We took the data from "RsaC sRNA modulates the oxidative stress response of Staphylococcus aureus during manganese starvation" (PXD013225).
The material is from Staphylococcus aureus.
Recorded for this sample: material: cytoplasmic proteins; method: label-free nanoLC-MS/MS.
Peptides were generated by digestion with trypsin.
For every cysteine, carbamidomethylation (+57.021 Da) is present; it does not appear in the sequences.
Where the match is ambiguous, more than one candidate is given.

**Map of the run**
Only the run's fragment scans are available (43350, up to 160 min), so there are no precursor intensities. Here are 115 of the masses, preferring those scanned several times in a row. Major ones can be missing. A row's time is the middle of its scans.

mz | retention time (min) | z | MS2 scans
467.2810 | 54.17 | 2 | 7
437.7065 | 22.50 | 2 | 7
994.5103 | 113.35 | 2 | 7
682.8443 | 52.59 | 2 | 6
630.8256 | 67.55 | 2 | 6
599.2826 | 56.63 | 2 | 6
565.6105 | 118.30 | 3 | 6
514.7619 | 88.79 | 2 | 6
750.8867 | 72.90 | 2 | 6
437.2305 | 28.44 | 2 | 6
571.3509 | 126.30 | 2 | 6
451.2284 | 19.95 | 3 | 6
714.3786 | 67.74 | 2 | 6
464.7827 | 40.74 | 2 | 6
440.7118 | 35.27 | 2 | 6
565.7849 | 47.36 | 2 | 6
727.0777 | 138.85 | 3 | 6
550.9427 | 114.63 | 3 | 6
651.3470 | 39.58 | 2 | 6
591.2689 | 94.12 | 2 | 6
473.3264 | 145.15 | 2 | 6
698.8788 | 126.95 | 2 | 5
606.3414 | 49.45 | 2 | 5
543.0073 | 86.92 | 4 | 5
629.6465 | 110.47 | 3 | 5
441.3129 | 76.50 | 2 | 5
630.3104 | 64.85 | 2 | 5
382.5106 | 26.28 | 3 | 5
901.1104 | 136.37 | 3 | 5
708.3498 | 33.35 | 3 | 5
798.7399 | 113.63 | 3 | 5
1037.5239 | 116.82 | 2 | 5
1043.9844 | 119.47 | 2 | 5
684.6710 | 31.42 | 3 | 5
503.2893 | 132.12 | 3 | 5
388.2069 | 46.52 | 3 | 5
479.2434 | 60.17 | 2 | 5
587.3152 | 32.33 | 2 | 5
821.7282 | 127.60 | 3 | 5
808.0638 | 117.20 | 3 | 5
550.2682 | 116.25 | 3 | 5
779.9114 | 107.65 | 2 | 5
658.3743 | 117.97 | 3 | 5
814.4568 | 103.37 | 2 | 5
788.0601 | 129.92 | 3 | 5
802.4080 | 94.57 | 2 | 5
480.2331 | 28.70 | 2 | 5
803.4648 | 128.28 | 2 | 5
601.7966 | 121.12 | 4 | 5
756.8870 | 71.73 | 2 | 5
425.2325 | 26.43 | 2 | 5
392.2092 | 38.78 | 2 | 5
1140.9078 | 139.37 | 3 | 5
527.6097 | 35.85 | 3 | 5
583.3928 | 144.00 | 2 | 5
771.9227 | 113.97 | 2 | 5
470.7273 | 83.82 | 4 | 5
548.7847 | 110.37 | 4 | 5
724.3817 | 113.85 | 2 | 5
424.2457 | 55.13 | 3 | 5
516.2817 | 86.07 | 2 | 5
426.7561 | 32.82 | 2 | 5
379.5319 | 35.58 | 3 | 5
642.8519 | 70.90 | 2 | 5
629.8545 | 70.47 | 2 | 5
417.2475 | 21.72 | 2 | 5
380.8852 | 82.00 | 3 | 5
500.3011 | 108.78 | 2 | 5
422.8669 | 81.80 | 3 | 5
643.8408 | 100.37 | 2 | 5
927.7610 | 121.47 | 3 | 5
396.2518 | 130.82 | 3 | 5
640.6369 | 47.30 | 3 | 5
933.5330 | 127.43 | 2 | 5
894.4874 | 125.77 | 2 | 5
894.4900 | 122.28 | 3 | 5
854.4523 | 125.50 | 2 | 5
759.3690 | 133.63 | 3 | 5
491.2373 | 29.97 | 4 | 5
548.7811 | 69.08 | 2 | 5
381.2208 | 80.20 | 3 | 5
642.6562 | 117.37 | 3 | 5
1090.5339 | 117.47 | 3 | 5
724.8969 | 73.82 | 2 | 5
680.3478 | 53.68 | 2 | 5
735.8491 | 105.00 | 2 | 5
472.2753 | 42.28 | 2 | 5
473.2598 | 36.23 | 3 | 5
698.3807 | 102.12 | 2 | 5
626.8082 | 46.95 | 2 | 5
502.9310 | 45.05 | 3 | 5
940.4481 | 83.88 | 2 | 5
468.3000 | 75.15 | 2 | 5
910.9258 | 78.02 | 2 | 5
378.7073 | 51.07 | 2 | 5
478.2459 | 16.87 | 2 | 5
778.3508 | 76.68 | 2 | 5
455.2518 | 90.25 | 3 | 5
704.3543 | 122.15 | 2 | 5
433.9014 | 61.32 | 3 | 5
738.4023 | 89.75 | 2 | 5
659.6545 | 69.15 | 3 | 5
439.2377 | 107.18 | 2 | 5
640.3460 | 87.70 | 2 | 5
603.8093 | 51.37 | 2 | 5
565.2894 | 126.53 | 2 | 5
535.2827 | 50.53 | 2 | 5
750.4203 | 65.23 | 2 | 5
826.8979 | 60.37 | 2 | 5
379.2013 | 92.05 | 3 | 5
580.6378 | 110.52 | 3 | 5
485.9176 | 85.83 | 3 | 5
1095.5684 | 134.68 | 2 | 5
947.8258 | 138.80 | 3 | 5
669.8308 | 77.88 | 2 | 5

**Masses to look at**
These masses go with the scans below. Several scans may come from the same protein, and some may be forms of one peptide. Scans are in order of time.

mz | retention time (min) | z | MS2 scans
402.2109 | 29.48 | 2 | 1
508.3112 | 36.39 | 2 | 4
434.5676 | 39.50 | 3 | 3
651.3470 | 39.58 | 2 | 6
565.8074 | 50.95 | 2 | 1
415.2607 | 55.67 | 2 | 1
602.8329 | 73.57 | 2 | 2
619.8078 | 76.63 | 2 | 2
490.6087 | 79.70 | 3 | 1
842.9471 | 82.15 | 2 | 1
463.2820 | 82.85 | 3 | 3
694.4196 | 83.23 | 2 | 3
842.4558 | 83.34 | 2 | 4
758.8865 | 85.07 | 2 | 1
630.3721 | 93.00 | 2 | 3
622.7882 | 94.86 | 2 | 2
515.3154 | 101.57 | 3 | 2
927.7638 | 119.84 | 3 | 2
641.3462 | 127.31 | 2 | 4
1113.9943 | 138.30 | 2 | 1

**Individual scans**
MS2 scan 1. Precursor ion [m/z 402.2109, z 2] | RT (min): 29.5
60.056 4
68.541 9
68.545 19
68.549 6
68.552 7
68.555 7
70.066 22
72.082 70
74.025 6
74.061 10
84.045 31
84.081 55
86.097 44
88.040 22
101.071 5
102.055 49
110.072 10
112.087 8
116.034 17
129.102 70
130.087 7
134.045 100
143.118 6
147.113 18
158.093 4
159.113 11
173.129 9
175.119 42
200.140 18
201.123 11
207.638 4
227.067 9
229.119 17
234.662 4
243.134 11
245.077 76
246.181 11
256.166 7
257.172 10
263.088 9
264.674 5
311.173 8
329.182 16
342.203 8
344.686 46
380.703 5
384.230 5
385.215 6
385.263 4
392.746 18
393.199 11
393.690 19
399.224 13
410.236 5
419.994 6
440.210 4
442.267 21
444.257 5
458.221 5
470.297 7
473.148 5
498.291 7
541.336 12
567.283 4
First choice: AKEIVED (high, 98%)
From: PTS system trehalose-specific transporter subunit IIBC (treB, A0AAJ5CTJ2)
Assignments:
ion	m/z
y1+	134.045
y2+	263.088
b2+	200.140
b3+	329.182
b4+	442.267
b5+	541.336
y1-H2O+	116.034
y2-H2O+	245.077
b3-H2O+	311.173
int(EIV)	342.203
int(KEIV)	470.297
V immonium	72.082
E-H2O immonium	84.045
K-NH3 immonium	84.081
L/I immonium	86.097
D immonium	88.040
E immonium	102.055

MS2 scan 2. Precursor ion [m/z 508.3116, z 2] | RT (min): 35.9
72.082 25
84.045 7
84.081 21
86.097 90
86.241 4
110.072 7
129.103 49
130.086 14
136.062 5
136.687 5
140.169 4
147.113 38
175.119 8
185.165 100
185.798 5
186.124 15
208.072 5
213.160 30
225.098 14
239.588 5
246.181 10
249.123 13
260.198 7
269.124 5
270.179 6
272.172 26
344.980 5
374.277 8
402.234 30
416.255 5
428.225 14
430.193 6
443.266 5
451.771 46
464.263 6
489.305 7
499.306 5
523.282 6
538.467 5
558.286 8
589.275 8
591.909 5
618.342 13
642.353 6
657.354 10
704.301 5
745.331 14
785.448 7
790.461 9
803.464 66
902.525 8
First choice: IVGKEDKVK (high, 99%)
From: Ferrichrome-binding periplasmic protein (fhuD2, A0A9N8IIC6)
Assignments:
ion	m/z
y1+	147.113
y2+	246.181
y3+	374.277
y4+	489.305
y5+	618.342
y7+	803.464
y7++	402.234
y8+	902.525
y8++	451.771
b2+	213.160
b3+	270.179
b6+	642.353
y1-H2O+	129.103
y1-NH3+	130.086
y7-H2O+	785.448
a2+	185.165
prec-H2O++	499.306
int(GK)	186.124
int(GKED)	430.193
V immonium	72.082
E-H2O immonium	84.045
K-NH3 immonium	84.081
L/I immonium	86.097

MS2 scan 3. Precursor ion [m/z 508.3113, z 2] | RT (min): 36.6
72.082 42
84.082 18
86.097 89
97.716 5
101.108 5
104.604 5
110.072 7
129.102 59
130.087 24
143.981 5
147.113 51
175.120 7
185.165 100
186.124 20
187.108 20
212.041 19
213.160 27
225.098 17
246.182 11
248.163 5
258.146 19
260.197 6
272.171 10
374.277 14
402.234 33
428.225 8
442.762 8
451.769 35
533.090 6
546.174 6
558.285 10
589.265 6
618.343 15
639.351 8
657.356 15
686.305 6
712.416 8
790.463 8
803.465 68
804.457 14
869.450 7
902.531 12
Same precursor as scan 2. Shared peaks include that scan's y1+, y2+, y3+, y5+, y7+, y7++, y8+ and y8++.
First choice: IVGKEDKVK (high, 99%)
From: Ferrichrome-binding periplasmic protein (fhuD2, A0A9N8IIC6)
Assignments:
ion	m/z
y1+	147.113
y2+	246.182
y3+	374.277
y5+	618.343
y7+	803.465
y7++	402.234
y8+	902.531
y8++	451.769
b2+	213.160
y1-H2O+	129.102
y1-NH3+	130.087
y8-H2O++	442.762
a2+	185.165
int(GK)	186.124
int(KE)	258.146
V immonium	72.082
K-NH3 immonium	84.082
L/I immonium	86.097
K immonium	101.108

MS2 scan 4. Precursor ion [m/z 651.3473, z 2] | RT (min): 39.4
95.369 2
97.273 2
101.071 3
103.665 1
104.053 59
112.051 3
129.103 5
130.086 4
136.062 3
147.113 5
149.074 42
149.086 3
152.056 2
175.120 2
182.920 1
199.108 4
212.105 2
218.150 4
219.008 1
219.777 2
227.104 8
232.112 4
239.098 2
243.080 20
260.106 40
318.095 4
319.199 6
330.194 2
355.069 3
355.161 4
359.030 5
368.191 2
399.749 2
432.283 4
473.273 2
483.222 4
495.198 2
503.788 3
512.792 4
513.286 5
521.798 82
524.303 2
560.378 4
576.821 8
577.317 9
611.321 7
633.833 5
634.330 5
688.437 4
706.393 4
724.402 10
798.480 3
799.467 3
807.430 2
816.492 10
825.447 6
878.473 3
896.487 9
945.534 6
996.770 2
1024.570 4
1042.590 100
First choice: MQPEQQKLTAK (high, 99%)
From: Ferrichrome-binding periplasmic protein (fhuD2, A0A9N8IIC6)
Assignments:
ion	m/z
y1+	147.113
y2+	218.150
y3+	319.199
y4+	432.283
y5+	560.378
y6+	688.437
y7+	816.492
y8+	945.534
y8++	473.273
y9+	1042.590
y9++	521.798
b2+	260.106
y1-H2O+	129.103
y1-NH3+	130.086
y7-H2O+	798.480
y7-NH3+	799.467
y7-H2O++	399.749
y9-H2O+	1024.570
y9-H2O++	512.792
y9-NH3++	513.286
y10-H2O++	576.821
y10-NH3++	577.317
b2-NH3+	243.080
a2+	232.112
int(PE-CO)	199.108
int(PE)	227.104
int(QPE)	355.161
int(QPEQ)	483.222
int(PEQQKL)	724.402
Q immonium	101.071
M immonium	104.053

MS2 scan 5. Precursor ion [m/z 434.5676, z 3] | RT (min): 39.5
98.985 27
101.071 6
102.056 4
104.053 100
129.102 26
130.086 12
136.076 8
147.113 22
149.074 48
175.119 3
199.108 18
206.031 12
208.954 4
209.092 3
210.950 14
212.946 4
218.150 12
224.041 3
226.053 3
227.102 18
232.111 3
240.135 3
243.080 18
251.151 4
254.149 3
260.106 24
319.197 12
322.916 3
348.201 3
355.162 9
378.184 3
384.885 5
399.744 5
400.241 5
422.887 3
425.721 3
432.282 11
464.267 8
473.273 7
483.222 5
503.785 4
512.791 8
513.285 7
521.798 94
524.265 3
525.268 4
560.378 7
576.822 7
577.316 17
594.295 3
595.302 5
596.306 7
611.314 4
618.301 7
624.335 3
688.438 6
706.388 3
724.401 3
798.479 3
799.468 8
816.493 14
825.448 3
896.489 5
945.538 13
Same neutral mass as scan 4, at another charge and at about the same time. Recurring here: scan 4's y3+, y4+, y5+, y6+, y7+, y8+, y8++ and y9++.
First choice: MQPEQQKLTAK (high, 99%)
From: Ferrichrome-binding periplasmic protein (fhuD2, A0A9N8IIC6)
Assignments:
ion	m/z
y1+	147.113
y2+	218.150
y3+	319.197
y4+	432.282
y5+	560.378
y6+	688.438
y7+	816.493
y8+	945.538
y8++	473.273
y9++	521.798
y9+++	348.201
b2+	260.106
y1-H2O+	129.102
y1-NH3+	130.086
y7-H2O+	798.479
y7-NH3+	799.468
y7-H2O++	399.744
y7-NH3++	400.241
y8-H2O++	464.267
y9-H2O++	512.791
y9-NH3++	513.285
y10-H2O++	576.822
y10-NH3++	577.316
b2-NH3+	243.080
a2+	232.111
int(PE-CO)	199.108
int(PE-H2O)	209.092
int(PE)	227.102
int(QPE)	355.162
int(QPEQ)	483.222
int(PEQQK)	611.314
int(PEQQKL)	724.401
Q immonium	101.071
E immonium	102.056
M immonium	104.053

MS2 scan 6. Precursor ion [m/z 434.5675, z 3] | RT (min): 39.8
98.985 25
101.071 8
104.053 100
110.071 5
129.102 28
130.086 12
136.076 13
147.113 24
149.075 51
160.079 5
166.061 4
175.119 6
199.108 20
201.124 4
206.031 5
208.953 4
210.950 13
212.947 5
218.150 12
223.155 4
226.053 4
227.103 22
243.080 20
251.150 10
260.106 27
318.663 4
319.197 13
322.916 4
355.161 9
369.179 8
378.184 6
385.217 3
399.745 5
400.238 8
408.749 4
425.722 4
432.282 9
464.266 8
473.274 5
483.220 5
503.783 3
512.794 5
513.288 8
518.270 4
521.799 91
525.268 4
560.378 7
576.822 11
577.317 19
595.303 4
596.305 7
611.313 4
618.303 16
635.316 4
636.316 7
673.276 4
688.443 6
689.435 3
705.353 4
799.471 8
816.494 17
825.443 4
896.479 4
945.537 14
The same precursor as scan 5 and at about the same time. Recurring here: scan 5's y3+, y4+, y5+, y6+, y7+, y8+, y8++ and y9++.
First choice: MQPEQQKLTAK (high, 99%)
From: Ferrichrome-binding periplasmic protein (fhuD2, A0A9N8IIC6)
Assignments:
ion	m/z
y1+	147.113
y2+	218.150
y3+	319.197
y4+	432.282
y5+	560.378
y6+	688.443
y7+	816.494
y7++	408.749
y8+	945.537
y8++	473.274
y9++	521.799
b2+	260.106
y1-H2O+	129.102
y1-NH3+	130.086
y2-NH3+	201.124
y7-NH3+	799.471
y7-H2O++	399.745
y7-NH3++	400.238
y8-H2O++	464.266
y9-H2O++	512.794
y9-NH3++	513.288
y10-H2O++	576.822
y10-NH3++	577.317
b2-NH3+	243.080
int(PE-CO)	199.108
int(PE)	227.103
int(QPE)	355.161
int(QQK)	385.217
int(QPEQ)	483.220
int(PEQQK)	611.313
Q immonium	101.071
M immonium	104.053

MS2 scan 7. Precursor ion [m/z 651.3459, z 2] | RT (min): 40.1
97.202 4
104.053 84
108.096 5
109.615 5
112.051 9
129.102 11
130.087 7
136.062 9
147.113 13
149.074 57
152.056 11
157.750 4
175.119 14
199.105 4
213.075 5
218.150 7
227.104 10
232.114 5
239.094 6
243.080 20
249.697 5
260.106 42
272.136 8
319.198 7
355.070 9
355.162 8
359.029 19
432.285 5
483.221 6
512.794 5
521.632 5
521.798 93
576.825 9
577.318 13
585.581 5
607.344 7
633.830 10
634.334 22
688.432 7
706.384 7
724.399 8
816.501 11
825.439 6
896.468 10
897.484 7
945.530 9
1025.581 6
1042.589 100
Same precursor as scan 4. Shared peaks include scan 4's y2+, y3+, y4+, y6+, y7+, y8+, y9+ and y9++.
First choice: MQPEQQKLTAK (high, 99%)
From: Ferrichrome-binding periplasmic protein (fhuD2, A0A9N8IIC6)
Assignments:
ion	m/z
y1+	147.113
y2+	218.150
y3+	319.198
y4+	432.285
y6+	688.432
y7+	816.501
y8+	945.530
y9+	1042.589
y9++	521.798
b2+	260.106
y1-H2O+	129.102
y1-NH3+	130.087
y9-H2O++	512.794
y10-H2O++	576.825
y10-NH3++	577.318
b2-NH3+	243.080
a2+	232.114
int(PE)	227.104
int(QPE)	355.162
int(QPEQ)	483.221
int(PEQQKL)	724.399
M immonium	104.053

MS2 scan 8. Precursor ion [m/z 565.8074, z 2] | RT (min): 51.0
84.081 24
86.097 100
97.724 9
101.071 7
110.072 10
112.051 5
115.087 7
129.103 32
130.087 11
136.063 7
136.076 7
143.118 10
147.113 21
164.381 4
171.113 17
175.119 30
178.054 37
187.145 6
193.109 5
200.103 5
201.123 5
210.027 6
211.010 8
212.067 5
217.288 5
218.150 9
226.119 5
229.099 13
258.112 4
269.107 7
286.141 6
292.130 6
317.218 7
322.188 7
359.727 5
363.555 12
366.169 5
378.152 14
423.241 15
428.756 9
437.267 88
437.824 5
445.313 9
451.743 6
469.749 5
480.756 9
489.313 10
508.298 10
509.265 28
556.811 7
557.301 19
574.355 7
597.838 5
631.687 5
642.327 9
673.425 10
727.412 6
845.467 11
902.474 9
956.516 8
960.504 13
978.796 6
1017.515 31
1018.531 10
First choice: IGDGDVEKVAK (high, 99%)
From: Ferrichrome-binding periplasmic protein (fhuD2, A0A9N8IIC6)
Assignments:
ion	m/z
y1+	147.113
y2+	218.150
y3+	317.218
y4+	445.313
y5+	574.355
y6+	673.425
y8+	845.467
y8++	423.241
y9+	960.504
y9++	480.756
y10+	1017.515
y10++	509.265
b2+	171.113
b3+	286.141
y1-H2O+	129.103
y1-NH3+	130.087
y2-NH3+	201.123
a2+	143.118
K-NH3 immonium	84.081
L/I immonium	86.097

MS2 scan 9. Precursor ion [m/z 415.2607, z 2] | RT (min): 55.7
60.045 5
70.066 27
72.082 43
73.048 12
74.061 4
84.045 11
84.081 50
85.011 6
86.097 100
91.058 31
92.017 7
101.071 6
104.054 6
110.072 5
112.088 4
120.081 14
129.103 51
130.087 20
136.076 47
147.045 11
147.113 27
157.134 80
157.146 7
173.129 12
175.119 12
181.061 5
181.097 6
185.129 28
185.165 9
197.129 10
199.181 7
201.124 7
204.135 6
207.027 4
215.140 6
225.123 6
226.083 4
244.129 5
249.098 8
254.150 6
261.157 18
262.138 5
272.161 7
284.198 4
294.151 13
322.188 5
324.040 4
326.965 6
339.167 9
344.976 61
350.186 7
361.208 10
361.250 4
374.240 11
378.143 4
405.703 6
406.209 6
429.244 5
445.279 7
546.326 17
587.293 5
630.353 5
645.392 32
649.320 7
First choice: AIVTAIGGK (high, 99%)
From: PTS system trehalose-specific transporter subunit IIBC (treB, A0AAJ5CTJ2)
Assignments:
ion	m/z
y1+	147.113
y2+	204.135
y3+	261.157
y4+	374.240
y5+	445.279
y6+	546.326
y7+	645.392
b2+	185.129
b3+	284.198
y1-H2O+	129.103
y1-NH3+	130.087
y3-NH3+	244.129
a2+	157.134
int(VT-CO)	173.129
int(VT)	201.124
int(VTA-H2O)	254.150
int(VTA)	272.161
V immonium	72.082
T immonium	74.061
K-NH3 immonium	84.081
L/I immonium	86.097

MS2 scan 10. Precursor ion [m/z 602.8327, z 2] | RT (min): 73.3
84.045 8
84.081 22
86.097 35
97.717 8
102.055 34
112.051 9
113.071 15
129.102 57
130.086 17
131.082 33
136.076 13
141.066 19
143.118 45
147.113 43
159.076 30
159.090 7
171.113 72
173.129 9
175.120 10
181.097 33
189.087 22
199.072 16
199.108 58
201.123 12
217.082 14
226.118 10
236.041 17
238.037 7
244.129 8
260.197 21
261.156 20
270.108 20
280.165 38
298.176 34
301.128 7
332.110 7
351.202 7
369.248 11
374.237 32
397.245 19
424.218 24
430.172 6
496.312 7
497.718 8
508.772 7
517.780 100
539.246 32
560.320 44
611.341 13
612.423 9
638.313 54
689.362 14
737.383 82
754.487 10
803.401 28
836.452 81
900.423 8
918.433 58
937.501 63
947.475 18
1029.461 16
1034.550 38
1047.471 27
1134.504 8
First choice: VAPTVVVDYNK (high, 99%)
From: Ferrichrome-binding periplasmic protein (fhuD2, A0A9N8IIC6)
Assignments:
ion	m/z
y1+	147.113
y2+	261.156
y3+	424.218
y4+	539.246
y5+	638.313
y6+	737.383
y7+	836.452
y8+	937.501
y9+	1034.550
y9++	517.780
b2+	171.113
y1-H2O+	129.102
y1-NH3+	130.086
y2-NH3+	244.129
y9-H2O++	508.772
b4-H2O+	351.202
a2+	143.118
int(TV-CO)	173.129
int(PT-H2O)	181.097
int(PT)	199.108
int(TV)	201.123
int(PTV-H2O)	280.165
int(PTV)	298.176
int(PTVV)	397.245
int(PTVVV)	496.312
int(PTVVVD)	611.341
K-NH3 immonium	84.081
Y immonium	136.076
Probable second peptide in the scan: ASEDNEWNLK (2+), giving b2+ 159.076, y2+ 260.197, y3+ 374.237, y4+ 560.320, y5+ 689.362, y6+ 803.401, y7+ 918.433, y8+ 1047.471, y9+ 1134.504

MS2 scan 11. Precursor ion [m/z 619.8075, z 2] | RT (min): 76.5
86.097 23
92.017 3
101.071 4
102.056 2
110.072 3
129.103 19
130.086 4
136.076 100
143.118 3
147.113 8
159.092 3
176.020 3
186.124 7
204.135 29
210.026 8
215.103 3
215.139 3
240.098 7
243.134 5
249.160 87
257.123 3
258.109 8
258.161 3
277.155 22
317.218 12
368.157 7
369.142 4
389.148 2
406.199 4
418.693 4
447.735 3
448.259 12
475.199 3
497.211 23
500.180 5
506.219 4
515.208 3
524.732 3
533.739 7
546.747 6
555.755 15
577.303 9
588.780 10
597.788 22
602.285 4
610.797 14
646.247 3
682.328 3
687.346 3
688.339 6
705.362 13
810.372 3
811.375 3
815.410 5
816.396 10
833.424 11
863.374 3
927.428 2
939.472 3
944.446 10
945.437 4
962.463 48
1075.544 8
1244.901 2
First choice: YLEQQEMLGK (high, 99%)
From: Ferrichrome-binding periplasmic protein (fhuD2, A0A9N8IIC6)
Assignments:
ion	m/z
y1+	147.113
y2+	204.135
y3+	317.218
y4+	448.259
y5+	577.303
y6+	705.362
y7+	833.424
y8+	962.463
y9+	1075.544
b2+	277.155
b3+	406.199
y1-H2O+	129.103
y1-NH3+	130.086
y2-H2O+	186.124
y6-H2O+	687.346
y6-NH3+	688.339
y7-H2O+	815.410
y7-NH3+	816.396
y8-H2O+	944.446
y8-NH3+	945.437
a2+	249.160
int(LE-CO)	215.139
int(EQ-H2O)	240.098
int(LE)	243.134
int(QQ)	257.123
int(EQ)	258.109
int(QEM)	389.148
int(EQQE)	515.208
L/I immonium	86.097
Q immonium	101.071
E immonium	102.056
Y immonium	136.076

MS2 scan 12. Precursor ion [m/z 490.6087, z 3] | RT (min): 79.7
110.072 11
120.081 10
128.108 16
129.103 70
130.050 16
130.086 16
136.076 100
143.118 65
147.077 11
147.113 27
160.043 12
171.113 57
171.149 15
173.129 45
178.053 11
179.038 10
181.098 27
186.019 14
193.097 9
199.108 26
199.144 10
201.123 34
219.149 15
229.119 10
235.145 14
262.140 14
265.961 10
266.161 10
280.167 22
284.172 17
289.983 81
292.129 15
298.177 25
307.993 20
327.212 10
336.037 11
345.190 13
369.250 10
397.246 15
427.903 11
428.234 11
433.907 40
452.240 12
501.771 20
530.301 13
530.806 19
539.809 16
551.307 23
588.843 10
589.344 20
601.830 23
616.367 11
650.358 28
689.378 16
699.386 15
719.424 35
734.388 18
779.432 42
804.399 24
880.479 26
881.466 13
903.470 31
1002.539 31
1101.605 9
Compared with scan 10, the neutral mass is about 265.15 Da heavier. Shared peaks include scan 10's b2+ and y1+. Moved by the same mass: scan 10's y3+ to 689.378 (y5+ here), y4+ to 804.399 (y6+ here), y5+ to 903.470 (y7+ here), y6+ to 1002.539 (y8+ here), y7+ to 1101.605 (y9+ here).
First choice: VAPTVVVDYNKHK (high, 99%)
From: Ferrichrome-binding periplasmic protein (fhuD2, A0A9N8IIC6)
Assignments:
ion	m/z
y1+	147.113
y2+	284.172
y5+	689.378
y5++	345.190
y6+	804.399
y7+	903.470
y7++	452.240
y8+	1002.539
y8++	501.771
y9+	1101.605
y9++	551.307
y10++	601.830
y11++	650.358
y11+++	433.907
b2+	171.113
y1-H2O+	129.103
y1-NH3+	130.086
y2-H2O+	266.161
a2+	143.118
int(PTV-H2O)	280.167
int(PTV)	298.177
int(PTVV)	397.246
H immonium	110.072
Y immonium	136.076

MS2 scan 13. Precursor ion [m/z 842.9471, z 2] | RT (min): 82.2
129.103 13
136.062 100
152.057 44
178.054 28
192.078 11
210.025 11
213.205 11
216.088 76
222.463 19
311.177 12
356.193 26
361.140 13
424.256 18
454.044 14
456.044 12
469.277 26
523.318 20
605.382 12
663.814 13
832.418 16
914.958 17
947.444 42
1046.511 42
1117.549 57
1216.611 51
First choice: LGANIVAVN[Deamidated]QQVDQSK (fairly high, 85%)
From: Ferrichrome-binding periplasmic protein (fhuD2, A0A9N8IIC6)
Assignments:
ion	m/z
y7+	832.418
y8+	947.444
y9+	1046.511
y10+	1117.549
y11+	1216.611
b4+	356.193
b5+	469.277
y1-H2O+	129.103

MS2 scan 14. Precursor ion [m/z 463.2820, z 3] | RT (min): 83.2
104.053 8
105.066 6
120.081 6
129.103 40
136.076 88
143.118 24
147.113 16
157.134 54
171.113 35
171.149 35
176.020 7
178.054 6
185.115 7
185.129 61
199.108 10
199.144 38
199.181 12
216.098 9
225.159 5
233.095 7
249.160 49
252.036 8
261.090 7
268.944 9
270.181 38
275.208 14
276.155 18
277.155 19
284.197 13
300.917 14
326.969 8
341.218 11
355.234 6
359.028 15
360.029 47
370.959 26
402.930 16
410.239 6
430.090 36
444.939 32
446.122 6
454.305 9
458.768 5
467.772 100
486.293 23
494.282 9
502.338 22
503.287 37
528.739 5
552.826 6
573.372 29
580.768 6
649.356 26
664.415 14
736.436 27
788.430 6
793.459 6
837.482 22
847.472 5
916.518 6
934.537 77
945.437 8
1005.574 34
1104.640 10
First choice: IAVVAPTYAGGLKK (high, 99%)
From: Ferrichrome-binding periplasmic protein (fhuD2, A0A9N8IIC6)
Assignments:
ion	m/z
y1+	147.113
y2+	275.208
y5+	502.338
y6+	573.372
y7+	736.436
y8+	837.482
y9+	934.537
y9++	467.772
y10+	1005.574
y10++	503.287
y11+	1104.640
y11++	552.826
b2+	185.129
b3+	284.197
b5+	454.305
y1-H2O+	129.103
y8-H2O++	410.239
y9-H2O+	916.518
y9-H2O++	458.768
y10-H2O++	494.282
a2+	157.134
int(AV-CO)	143.118
int(AV)	171.113
int(VV-CO)	171.149
int(PT)	199.108
int(VV)	199.144
int(AVV)	270.181
int(AVVA)	341.218
Y immonium	136.076

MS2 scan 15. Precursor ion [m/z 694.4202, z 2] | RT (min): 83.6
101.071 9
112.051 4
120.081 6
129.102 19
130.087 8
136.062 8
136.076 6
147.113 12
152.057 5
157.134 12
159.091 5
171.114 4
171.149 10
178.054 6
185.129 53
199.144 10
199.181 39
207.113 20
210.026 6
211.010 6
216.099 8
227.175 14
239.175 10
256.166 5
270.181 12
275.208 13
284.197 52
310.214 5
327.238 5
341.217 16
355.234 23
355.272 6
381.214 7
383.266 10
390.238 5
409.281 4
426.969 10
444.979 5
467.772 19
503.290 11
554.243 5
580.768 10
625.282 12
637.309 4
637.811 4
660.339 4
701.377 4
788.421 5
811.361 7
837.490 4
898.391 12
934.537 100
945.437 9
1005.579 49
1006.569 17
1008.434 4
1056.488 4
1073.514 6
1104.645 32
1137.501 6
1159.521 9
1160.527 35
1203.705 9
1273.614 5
Same neutral mass as scan 14, in a different charge state and at about the same time. The peaks in common include that scan's y1+, y2+, y8+, y9+, y9++, y10+, y10++ and y11+.
First choice: IAVVAPTYAGGLKK (high, 99%)
From: Ferrichrome-binding periplasmic protein (fhuD2, A0A9N8IIC6)
Assignments:
ion	m/z
y1+	147.113
y2+	275.208
y8+	837.490
y9+	934.537
y9++	467.772
y10+	1005.579
y10++	503.290
y11+	1104.645
y12+	1203.705
b2+	185.129
b3+	284.197
b4+	383.266
y1-H2O+	129.102
y1-NH3+	130.087
a2+	157.134
a4+	355.272
int(AV)	171.114
int(VV-CO)	171.149
int(VV)	199.144
int(AVV)	270.181
int(AVVA)	341.217
Y immonium	136.076

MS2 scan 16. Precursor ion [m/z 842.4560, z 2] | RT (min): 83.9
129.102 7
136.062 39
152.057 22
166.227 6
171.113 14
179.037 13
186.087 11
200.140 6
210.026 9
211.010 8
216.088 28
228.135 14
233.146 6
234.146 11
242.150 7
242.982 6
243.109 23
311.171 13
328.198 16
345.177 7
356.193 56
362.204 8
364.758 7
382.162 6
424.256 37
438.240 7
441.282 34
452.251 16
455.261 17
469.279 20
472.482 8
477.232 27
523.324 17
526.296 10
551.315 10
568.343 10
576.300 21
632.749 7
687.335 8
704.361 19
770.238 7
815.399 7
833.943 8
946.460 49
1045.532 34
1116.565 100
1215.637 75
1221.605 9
Compared with scan 13, this peptide measures about 0.98 Da lighter. The peaks in common include scan 13's b4+ and b5+. Shifted by that mass: that scan's y8+ to 946.460, y9+ to 1045.532, y10+ to 1116.565, y11+ to 1215.637.
First choice: LGANIVAVNQQVDQSK (high, 99%)
From: Ferrichrome-binding periplasmic protein (fhuD2, A0A9N8IIC6)
Assignments:
ion	m/z
y2+	234.146
y3+	362.204
y4+	477.232
y5+	576.300
y6+	704.361
y8+	946.460
y9+	1045.532
y10+	1116.565
y11+	1215.637
b2+	171.113
b3+	242.150
b4+	356.193
b5+	469.279
b6+	568.343
y1-H2O+	129.102
y3-NH3+	345.177
y6-NH3+	687.335
y7-NH3+	815.399
b5-NH3+	452.251
b6-NH3+	551.315
a4+	328.198
a5+	441.282
prec-NH3++	833.943
int(AN)	186.087
int(NI-CO)	200.140
int(NI)	228.135
int(NQ)	243.109

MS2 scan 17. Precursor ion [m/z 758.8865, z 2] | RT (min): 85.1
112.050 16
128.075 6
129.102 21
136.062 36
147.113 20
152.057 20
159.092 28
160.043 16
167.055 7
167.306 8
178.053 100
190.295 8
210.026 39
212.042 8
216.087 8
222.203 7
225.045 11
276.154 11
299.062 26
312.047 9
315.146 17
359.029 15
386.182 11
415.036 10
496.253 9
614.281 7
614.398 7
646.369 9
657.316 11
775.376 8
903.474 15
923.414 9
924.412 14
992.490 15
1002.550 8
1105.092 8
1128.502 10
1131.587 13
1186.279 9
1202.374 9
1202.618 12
First choice: AGWAEVKQEEIEK (high, 99%)
From: Ferrichrome-binding periplasmic protein (fhuD2, A0A9N8IIC6)
Assignments:
ion	m/z
y1+	147.113
y2+	276.154
y6+	775.376
y7+	903.474
y8+	1002.550
y9+	1131.587
y10+	1202.618
b3+	315.146
b4+	386.182
y1-H2O+	129.102
W immonium	159.092

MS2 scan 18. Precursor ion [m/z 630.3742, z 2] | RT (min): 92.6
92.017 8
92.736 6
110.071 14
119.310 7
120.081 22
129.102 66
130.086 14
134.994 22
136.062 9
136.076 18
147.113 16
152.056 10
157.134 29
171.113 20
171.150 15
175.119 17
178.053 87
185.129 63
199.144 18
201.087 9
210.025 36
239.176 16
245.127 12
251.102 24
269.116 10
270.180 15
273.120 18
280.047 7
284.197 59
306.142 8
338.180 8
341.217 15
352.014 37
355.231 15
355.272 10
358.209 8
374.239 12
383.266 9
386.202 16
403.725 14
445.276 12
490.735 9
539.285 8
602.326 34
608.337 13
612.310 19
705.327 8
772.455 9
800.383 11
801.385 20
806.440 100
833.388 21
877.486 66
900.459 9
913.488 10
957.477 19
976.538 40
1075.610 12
Relative to scan 14, the neutral mass is about 128.09 Da lighter. Shared peaks include that scan's b2+, b3+ and y1+. Shifted by that mass, divided by the ion's charge: scan 14's y5+ to 374.239 (y4+ here), y6+ to 445.276 (y5+ here), y7+ to 608.337 (y6+ here), y9+ to 806.440 (y8+ here), y9++ to 403.725 (y8++ here).
First choice: IAVVAPTYAGGLK (high, 99%)
From: Ferrichrome-binding periplasmic protein (fhuD2, A0A9N8IIC6)
Assignments:
ion	m/z
y1+	147.113
y4+	374.239
y5+	445.276
y6+	608.337
y8+	806.440
y8++	403.725
y9+	877.486
y10+	976.538
y11+	1075.610
b2+	185.129
b3+	284.197
b4+	383.266
y1-H2O+	129.102
y1-NH3+	130.086
a2+	157.134
a4+	355.272
int(AVV)	270.180
int(AVVA)	341.217
Y immonium	136.076

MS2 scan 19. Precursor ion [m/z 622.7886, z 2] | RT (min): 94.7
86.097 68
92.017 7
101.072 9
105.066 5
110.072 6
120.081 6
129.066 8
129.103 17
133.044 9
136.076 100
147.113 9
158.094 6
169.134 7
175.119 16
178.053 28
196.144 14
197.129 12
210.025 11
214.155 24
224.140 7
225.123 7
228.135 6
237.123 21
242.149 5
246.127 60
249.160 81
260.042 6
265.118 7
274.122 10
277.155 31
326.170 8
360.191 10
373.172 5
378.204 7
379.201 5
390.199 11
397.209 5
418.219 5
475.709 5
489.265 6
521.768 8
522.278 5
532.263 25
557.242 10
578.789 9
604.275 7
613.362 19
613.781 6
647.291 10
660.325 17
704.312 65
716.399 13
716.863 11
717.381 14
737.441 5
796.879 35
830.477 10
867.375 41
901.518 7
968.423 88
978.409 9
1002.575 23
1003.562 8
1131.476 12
First choice: LYTYGDNWGR (high, 99%)
From: Ferrichrome-binding periplasmic protein (fhuD2, A0A9N8IIC6)
Assignments:
ion	m/z
y1+	175.119
y3+	418.219
y4+	532.263
y5+	647.291
y6+	704.312
y7+	867.375
y8+	968.423
y9+	1131.476
b2+	277.155
b3+	378.204
y1-NH3+	158.094
y8-H2O++	475.709
y9-H2O++	557.242
b3-H2O+	360.191
a2+	249.160
prec-H2O++	613.781
int(YT-CO)	237.123
int(YT)	265.118
L/I immonium	86.097
Y immonium	136.076

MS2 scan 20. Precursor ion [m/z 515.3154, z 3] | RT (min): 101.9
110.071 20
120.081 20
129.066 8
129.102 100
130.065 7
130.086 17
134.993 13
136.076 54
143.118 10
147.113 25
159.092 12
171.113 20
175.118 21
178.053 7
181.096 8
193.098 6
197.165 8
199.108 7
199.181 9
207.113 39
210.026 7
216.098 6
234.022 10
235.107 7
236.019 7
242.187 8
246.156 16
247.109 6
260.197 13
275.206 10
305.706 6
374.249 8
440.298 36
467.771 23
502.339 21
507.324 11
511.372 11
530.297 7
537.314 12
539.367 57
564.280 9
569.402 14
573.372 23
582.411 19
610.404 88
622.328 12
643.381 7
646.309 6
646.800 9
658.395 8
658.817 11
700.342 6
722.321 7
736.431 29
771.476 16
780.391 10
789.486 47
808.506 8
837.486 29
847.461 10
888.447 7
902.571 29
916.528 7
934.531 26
Relative to scan 15, the neutral mass is about 156.10 Da heavier. Recurring here: that scan's y1+, y2+, y8+, y9+ and y9++. Moved by the same mass: scan 15's b3+ to 440.298 (b4+ here), b4+ to 539.367 (b5+ here).
First choice: RIAVVAPTYAGGLKK (high, 99%)
From: Ferrichrome-binding periplasmic protein (fhuD2, A0A9N8IIC6)
Assignments:
ion	m/z
y1+	147.113
y2+	275.206
y5+	502.339
y6+	573.372
y7+	736.431
y8+	837.486
y9+	934.531
y9++	467.771
b4+	440.298
b5+	539.367
b6+	610.404
b6++	305.706
b8+	808.506
y1-H2O+	129.102
y1-NH3+	130.086
y9-H2O+	916.528
a5+	511.372
a6+	582.411
int(AG)	129.066
int(AV-CO)	143.118
int(AV)	171.113
int(PT-H2O)	181.096
int(PT)	199.108
int(YA-CO)	207.113
int(YA)	235.107
Y immonium	136.076
Probable second peptide in the scan: KIGYPVIIK (2+), giving b2+ 242.187, y2+ 260.197, y5+ 569.402, b6+ 658.395, b7+ 771.476, y7+ 789.486, y8+ 902.571

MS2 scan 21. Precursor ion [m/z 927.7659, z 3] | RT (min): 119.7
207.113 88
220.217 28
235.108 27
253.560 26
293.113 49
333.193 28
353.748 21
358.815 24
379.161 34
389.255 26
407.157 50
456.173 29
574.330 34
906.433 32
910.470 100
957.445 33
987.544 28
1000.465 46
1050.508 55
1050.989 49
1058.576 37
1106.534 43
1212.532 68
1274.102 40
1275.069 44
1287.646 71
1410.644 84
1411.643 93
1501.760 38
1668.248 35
First choice: YAGDYIVSTSEGKPTPGYESTNMWK (fairly high, 90%)
From: Ferrichrome-binding periplasmic protein (fhuD2, A0A9N8IIC6)
Assignments:
ion	m/z
y2+	333.193
y10+	1212.532
y12+	1410.644
y16++	906.433
y18++	1000.465
y20++	1106.534
y23++	1274.102
b2+	235.108
b4+	407.157
a2+	207.113
a4+	379.161
y12+ iso1	1411.643

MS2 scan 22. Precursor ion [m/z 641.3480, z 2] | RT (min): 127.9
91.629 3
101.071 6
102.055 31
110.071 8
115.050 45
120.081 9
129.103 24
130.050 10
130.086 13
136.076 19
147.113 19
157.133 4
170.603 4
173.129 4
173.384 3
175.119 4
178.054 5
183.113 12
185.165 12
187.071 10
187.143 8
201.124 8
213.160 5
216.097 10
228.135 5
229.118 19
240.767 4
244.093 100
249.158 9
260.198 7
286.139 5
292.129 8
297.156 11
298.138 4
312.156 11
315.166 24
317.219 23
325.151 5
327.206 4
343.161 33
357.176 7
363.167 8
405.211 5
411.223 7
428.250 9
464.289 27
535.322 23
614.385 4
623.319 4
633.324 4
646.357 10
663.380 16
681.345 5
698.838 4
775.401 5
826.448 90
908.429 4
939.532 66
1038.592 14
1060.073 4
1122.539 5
First choice: GGEVLYQAFGLK (high, 99%)
From: Ferrichrome-binding periplasmic protein (fhuD2, A0A9N8IIC6)
Assignments:
ion	m/z
y1+	147.113
y2+	260.198
y3+	317.219
y4+	464.289
y5+	535.322
y6+	663.380
y7+	826.448
y8+	939.532
y9+	1038.592
b2+	115.050
b3+	244.093
b4+	343.161
y1-H2O+	129.103
y1-NH3+	130.086
y6-NH3+	646.357
y7-NH3++	405.211
b4-H2O+	325.151
a3+	216.097
a4+	315.166
int(VL-CO)	185.165
int(GE)	187.071
int(EV-CO)	201.124
int(VL)	213.160
int(EV)	229.118
int(GEV)	286.139
int(YQ)	292.129
int(YQA)	363.167
Q immonium	101.071
E immonium	102.055
F immonium	120.081
Y immonium	136.076

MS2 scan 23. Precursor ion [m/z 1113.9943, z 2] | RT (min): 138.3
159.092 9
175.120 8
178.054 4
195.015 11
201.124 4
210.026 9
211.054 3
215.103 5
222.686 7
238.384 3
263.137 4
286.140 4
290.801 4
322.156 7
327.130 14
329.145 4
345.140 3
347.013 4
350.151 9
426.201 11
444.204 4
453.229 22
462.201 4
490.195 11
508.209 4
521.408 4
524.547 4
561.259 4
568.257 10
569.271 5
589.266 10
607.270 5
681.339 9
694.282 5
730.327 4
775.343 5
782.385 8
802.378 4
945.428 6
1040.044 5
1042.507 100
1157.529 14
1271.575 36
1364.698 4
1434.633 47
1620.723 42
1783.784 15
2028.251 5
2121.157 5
First choice: VDAGTYWYNDPYTLDFMR (high, 99%)
From: Ferrichrome-binding periplasmic protein (fhuD2, A0A9N8IIC6)
Assignments:
ion	m/z
y1+	175.120
y3+	453.229
y4+	568.257
y5+	681.339
y6+	782.385
y8+	1042.507
y9+	1157.529
y10+	1271.575
y11+	1434.633
y12+	1620.723
y13+	1783.784
b2+	215.103
b3+	286.140
b5+	444.204
b6+	607.270
b5-H2O+	426.201
b6-H2O+	589.266
b7-H2O+	775.343
int(YW-CO)	322.156
int(NDP)	327.130
int(DAGT)	345.140
int(YW)	350.151
int(YNDP)	490.195
W immonium	159.092

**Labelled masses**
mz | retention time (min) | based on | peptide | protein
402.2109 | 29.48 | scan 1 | AKEIVED | treB
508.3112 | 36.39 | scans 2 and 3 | IVGKEDKVK | fhuD2
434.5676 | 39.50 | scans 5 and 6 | MQPEQQKLTAK | fhuD2
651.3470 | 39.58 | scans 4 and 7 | MQPEQQKLTAK | fhuD2
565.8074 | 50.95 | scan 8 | IGDGDVEKVAK | fhuD2
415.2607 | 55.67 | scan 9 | AIVTAIGGK | treB
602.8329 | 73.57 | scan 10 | VAPTVVVDYNK | fhuD2
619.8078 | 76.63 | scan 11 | YLEQQEMLGK | fhuD2
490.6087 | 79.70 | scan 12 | VAPTVVVDYNKHK | fhuD2
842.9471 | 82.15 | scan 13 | LGANIVAVN[Deamidated]QQVDQSK | fhuD2
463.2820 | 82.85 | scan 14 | IAVVAPTYAGGLKK | fhuD2
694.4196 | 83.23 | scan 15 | IAVVAPTYAGGLKK | fhuD2
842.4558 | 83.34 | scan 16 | LGANIVAVNQQVDQSK | fhuD2
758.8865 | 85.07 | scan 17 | AGWAEVKQEEIEK | fhuD2
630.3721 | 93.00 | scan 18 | IAVVAPTYAGGLK | fhuD2
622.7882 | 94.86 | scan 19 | LYTYGDNWGR | fhuD2
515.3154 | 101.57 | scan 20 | RIAVVAPTYAGGLKK | fhuD2
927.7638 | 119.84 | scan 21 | YAGDYIVSTSEGKPTPGYESTNMWK | fhuD2
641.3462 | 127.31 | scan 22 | GGEVLYQAFGLK | fhuD2
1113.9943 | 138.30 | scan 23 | VDAGTYWYNDPYTLDFMR | fhuD2

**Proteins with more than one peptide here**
- Scans 1 and 9: 2 peptides of PTS system trehalose-specific transporter subunit IIBC (treB, A0AAJ5CTJ2). These scans cover residues 10-18 and 469-475 of its 475 residues.
- Scans 2, 3, 4, 5, 6, 7, 8, 10, 11, 12, 13, 14, 15, 16, 17, 18, 19, 20, 21, 22 and 23: 15 peptides of Ferrichrome-binding periplasmic protein (fhuD2, A0A9N8IIC6). These scans cover residues 49-79, 91-101, 122-153, 190-260 and 273-290 of its 302 residues.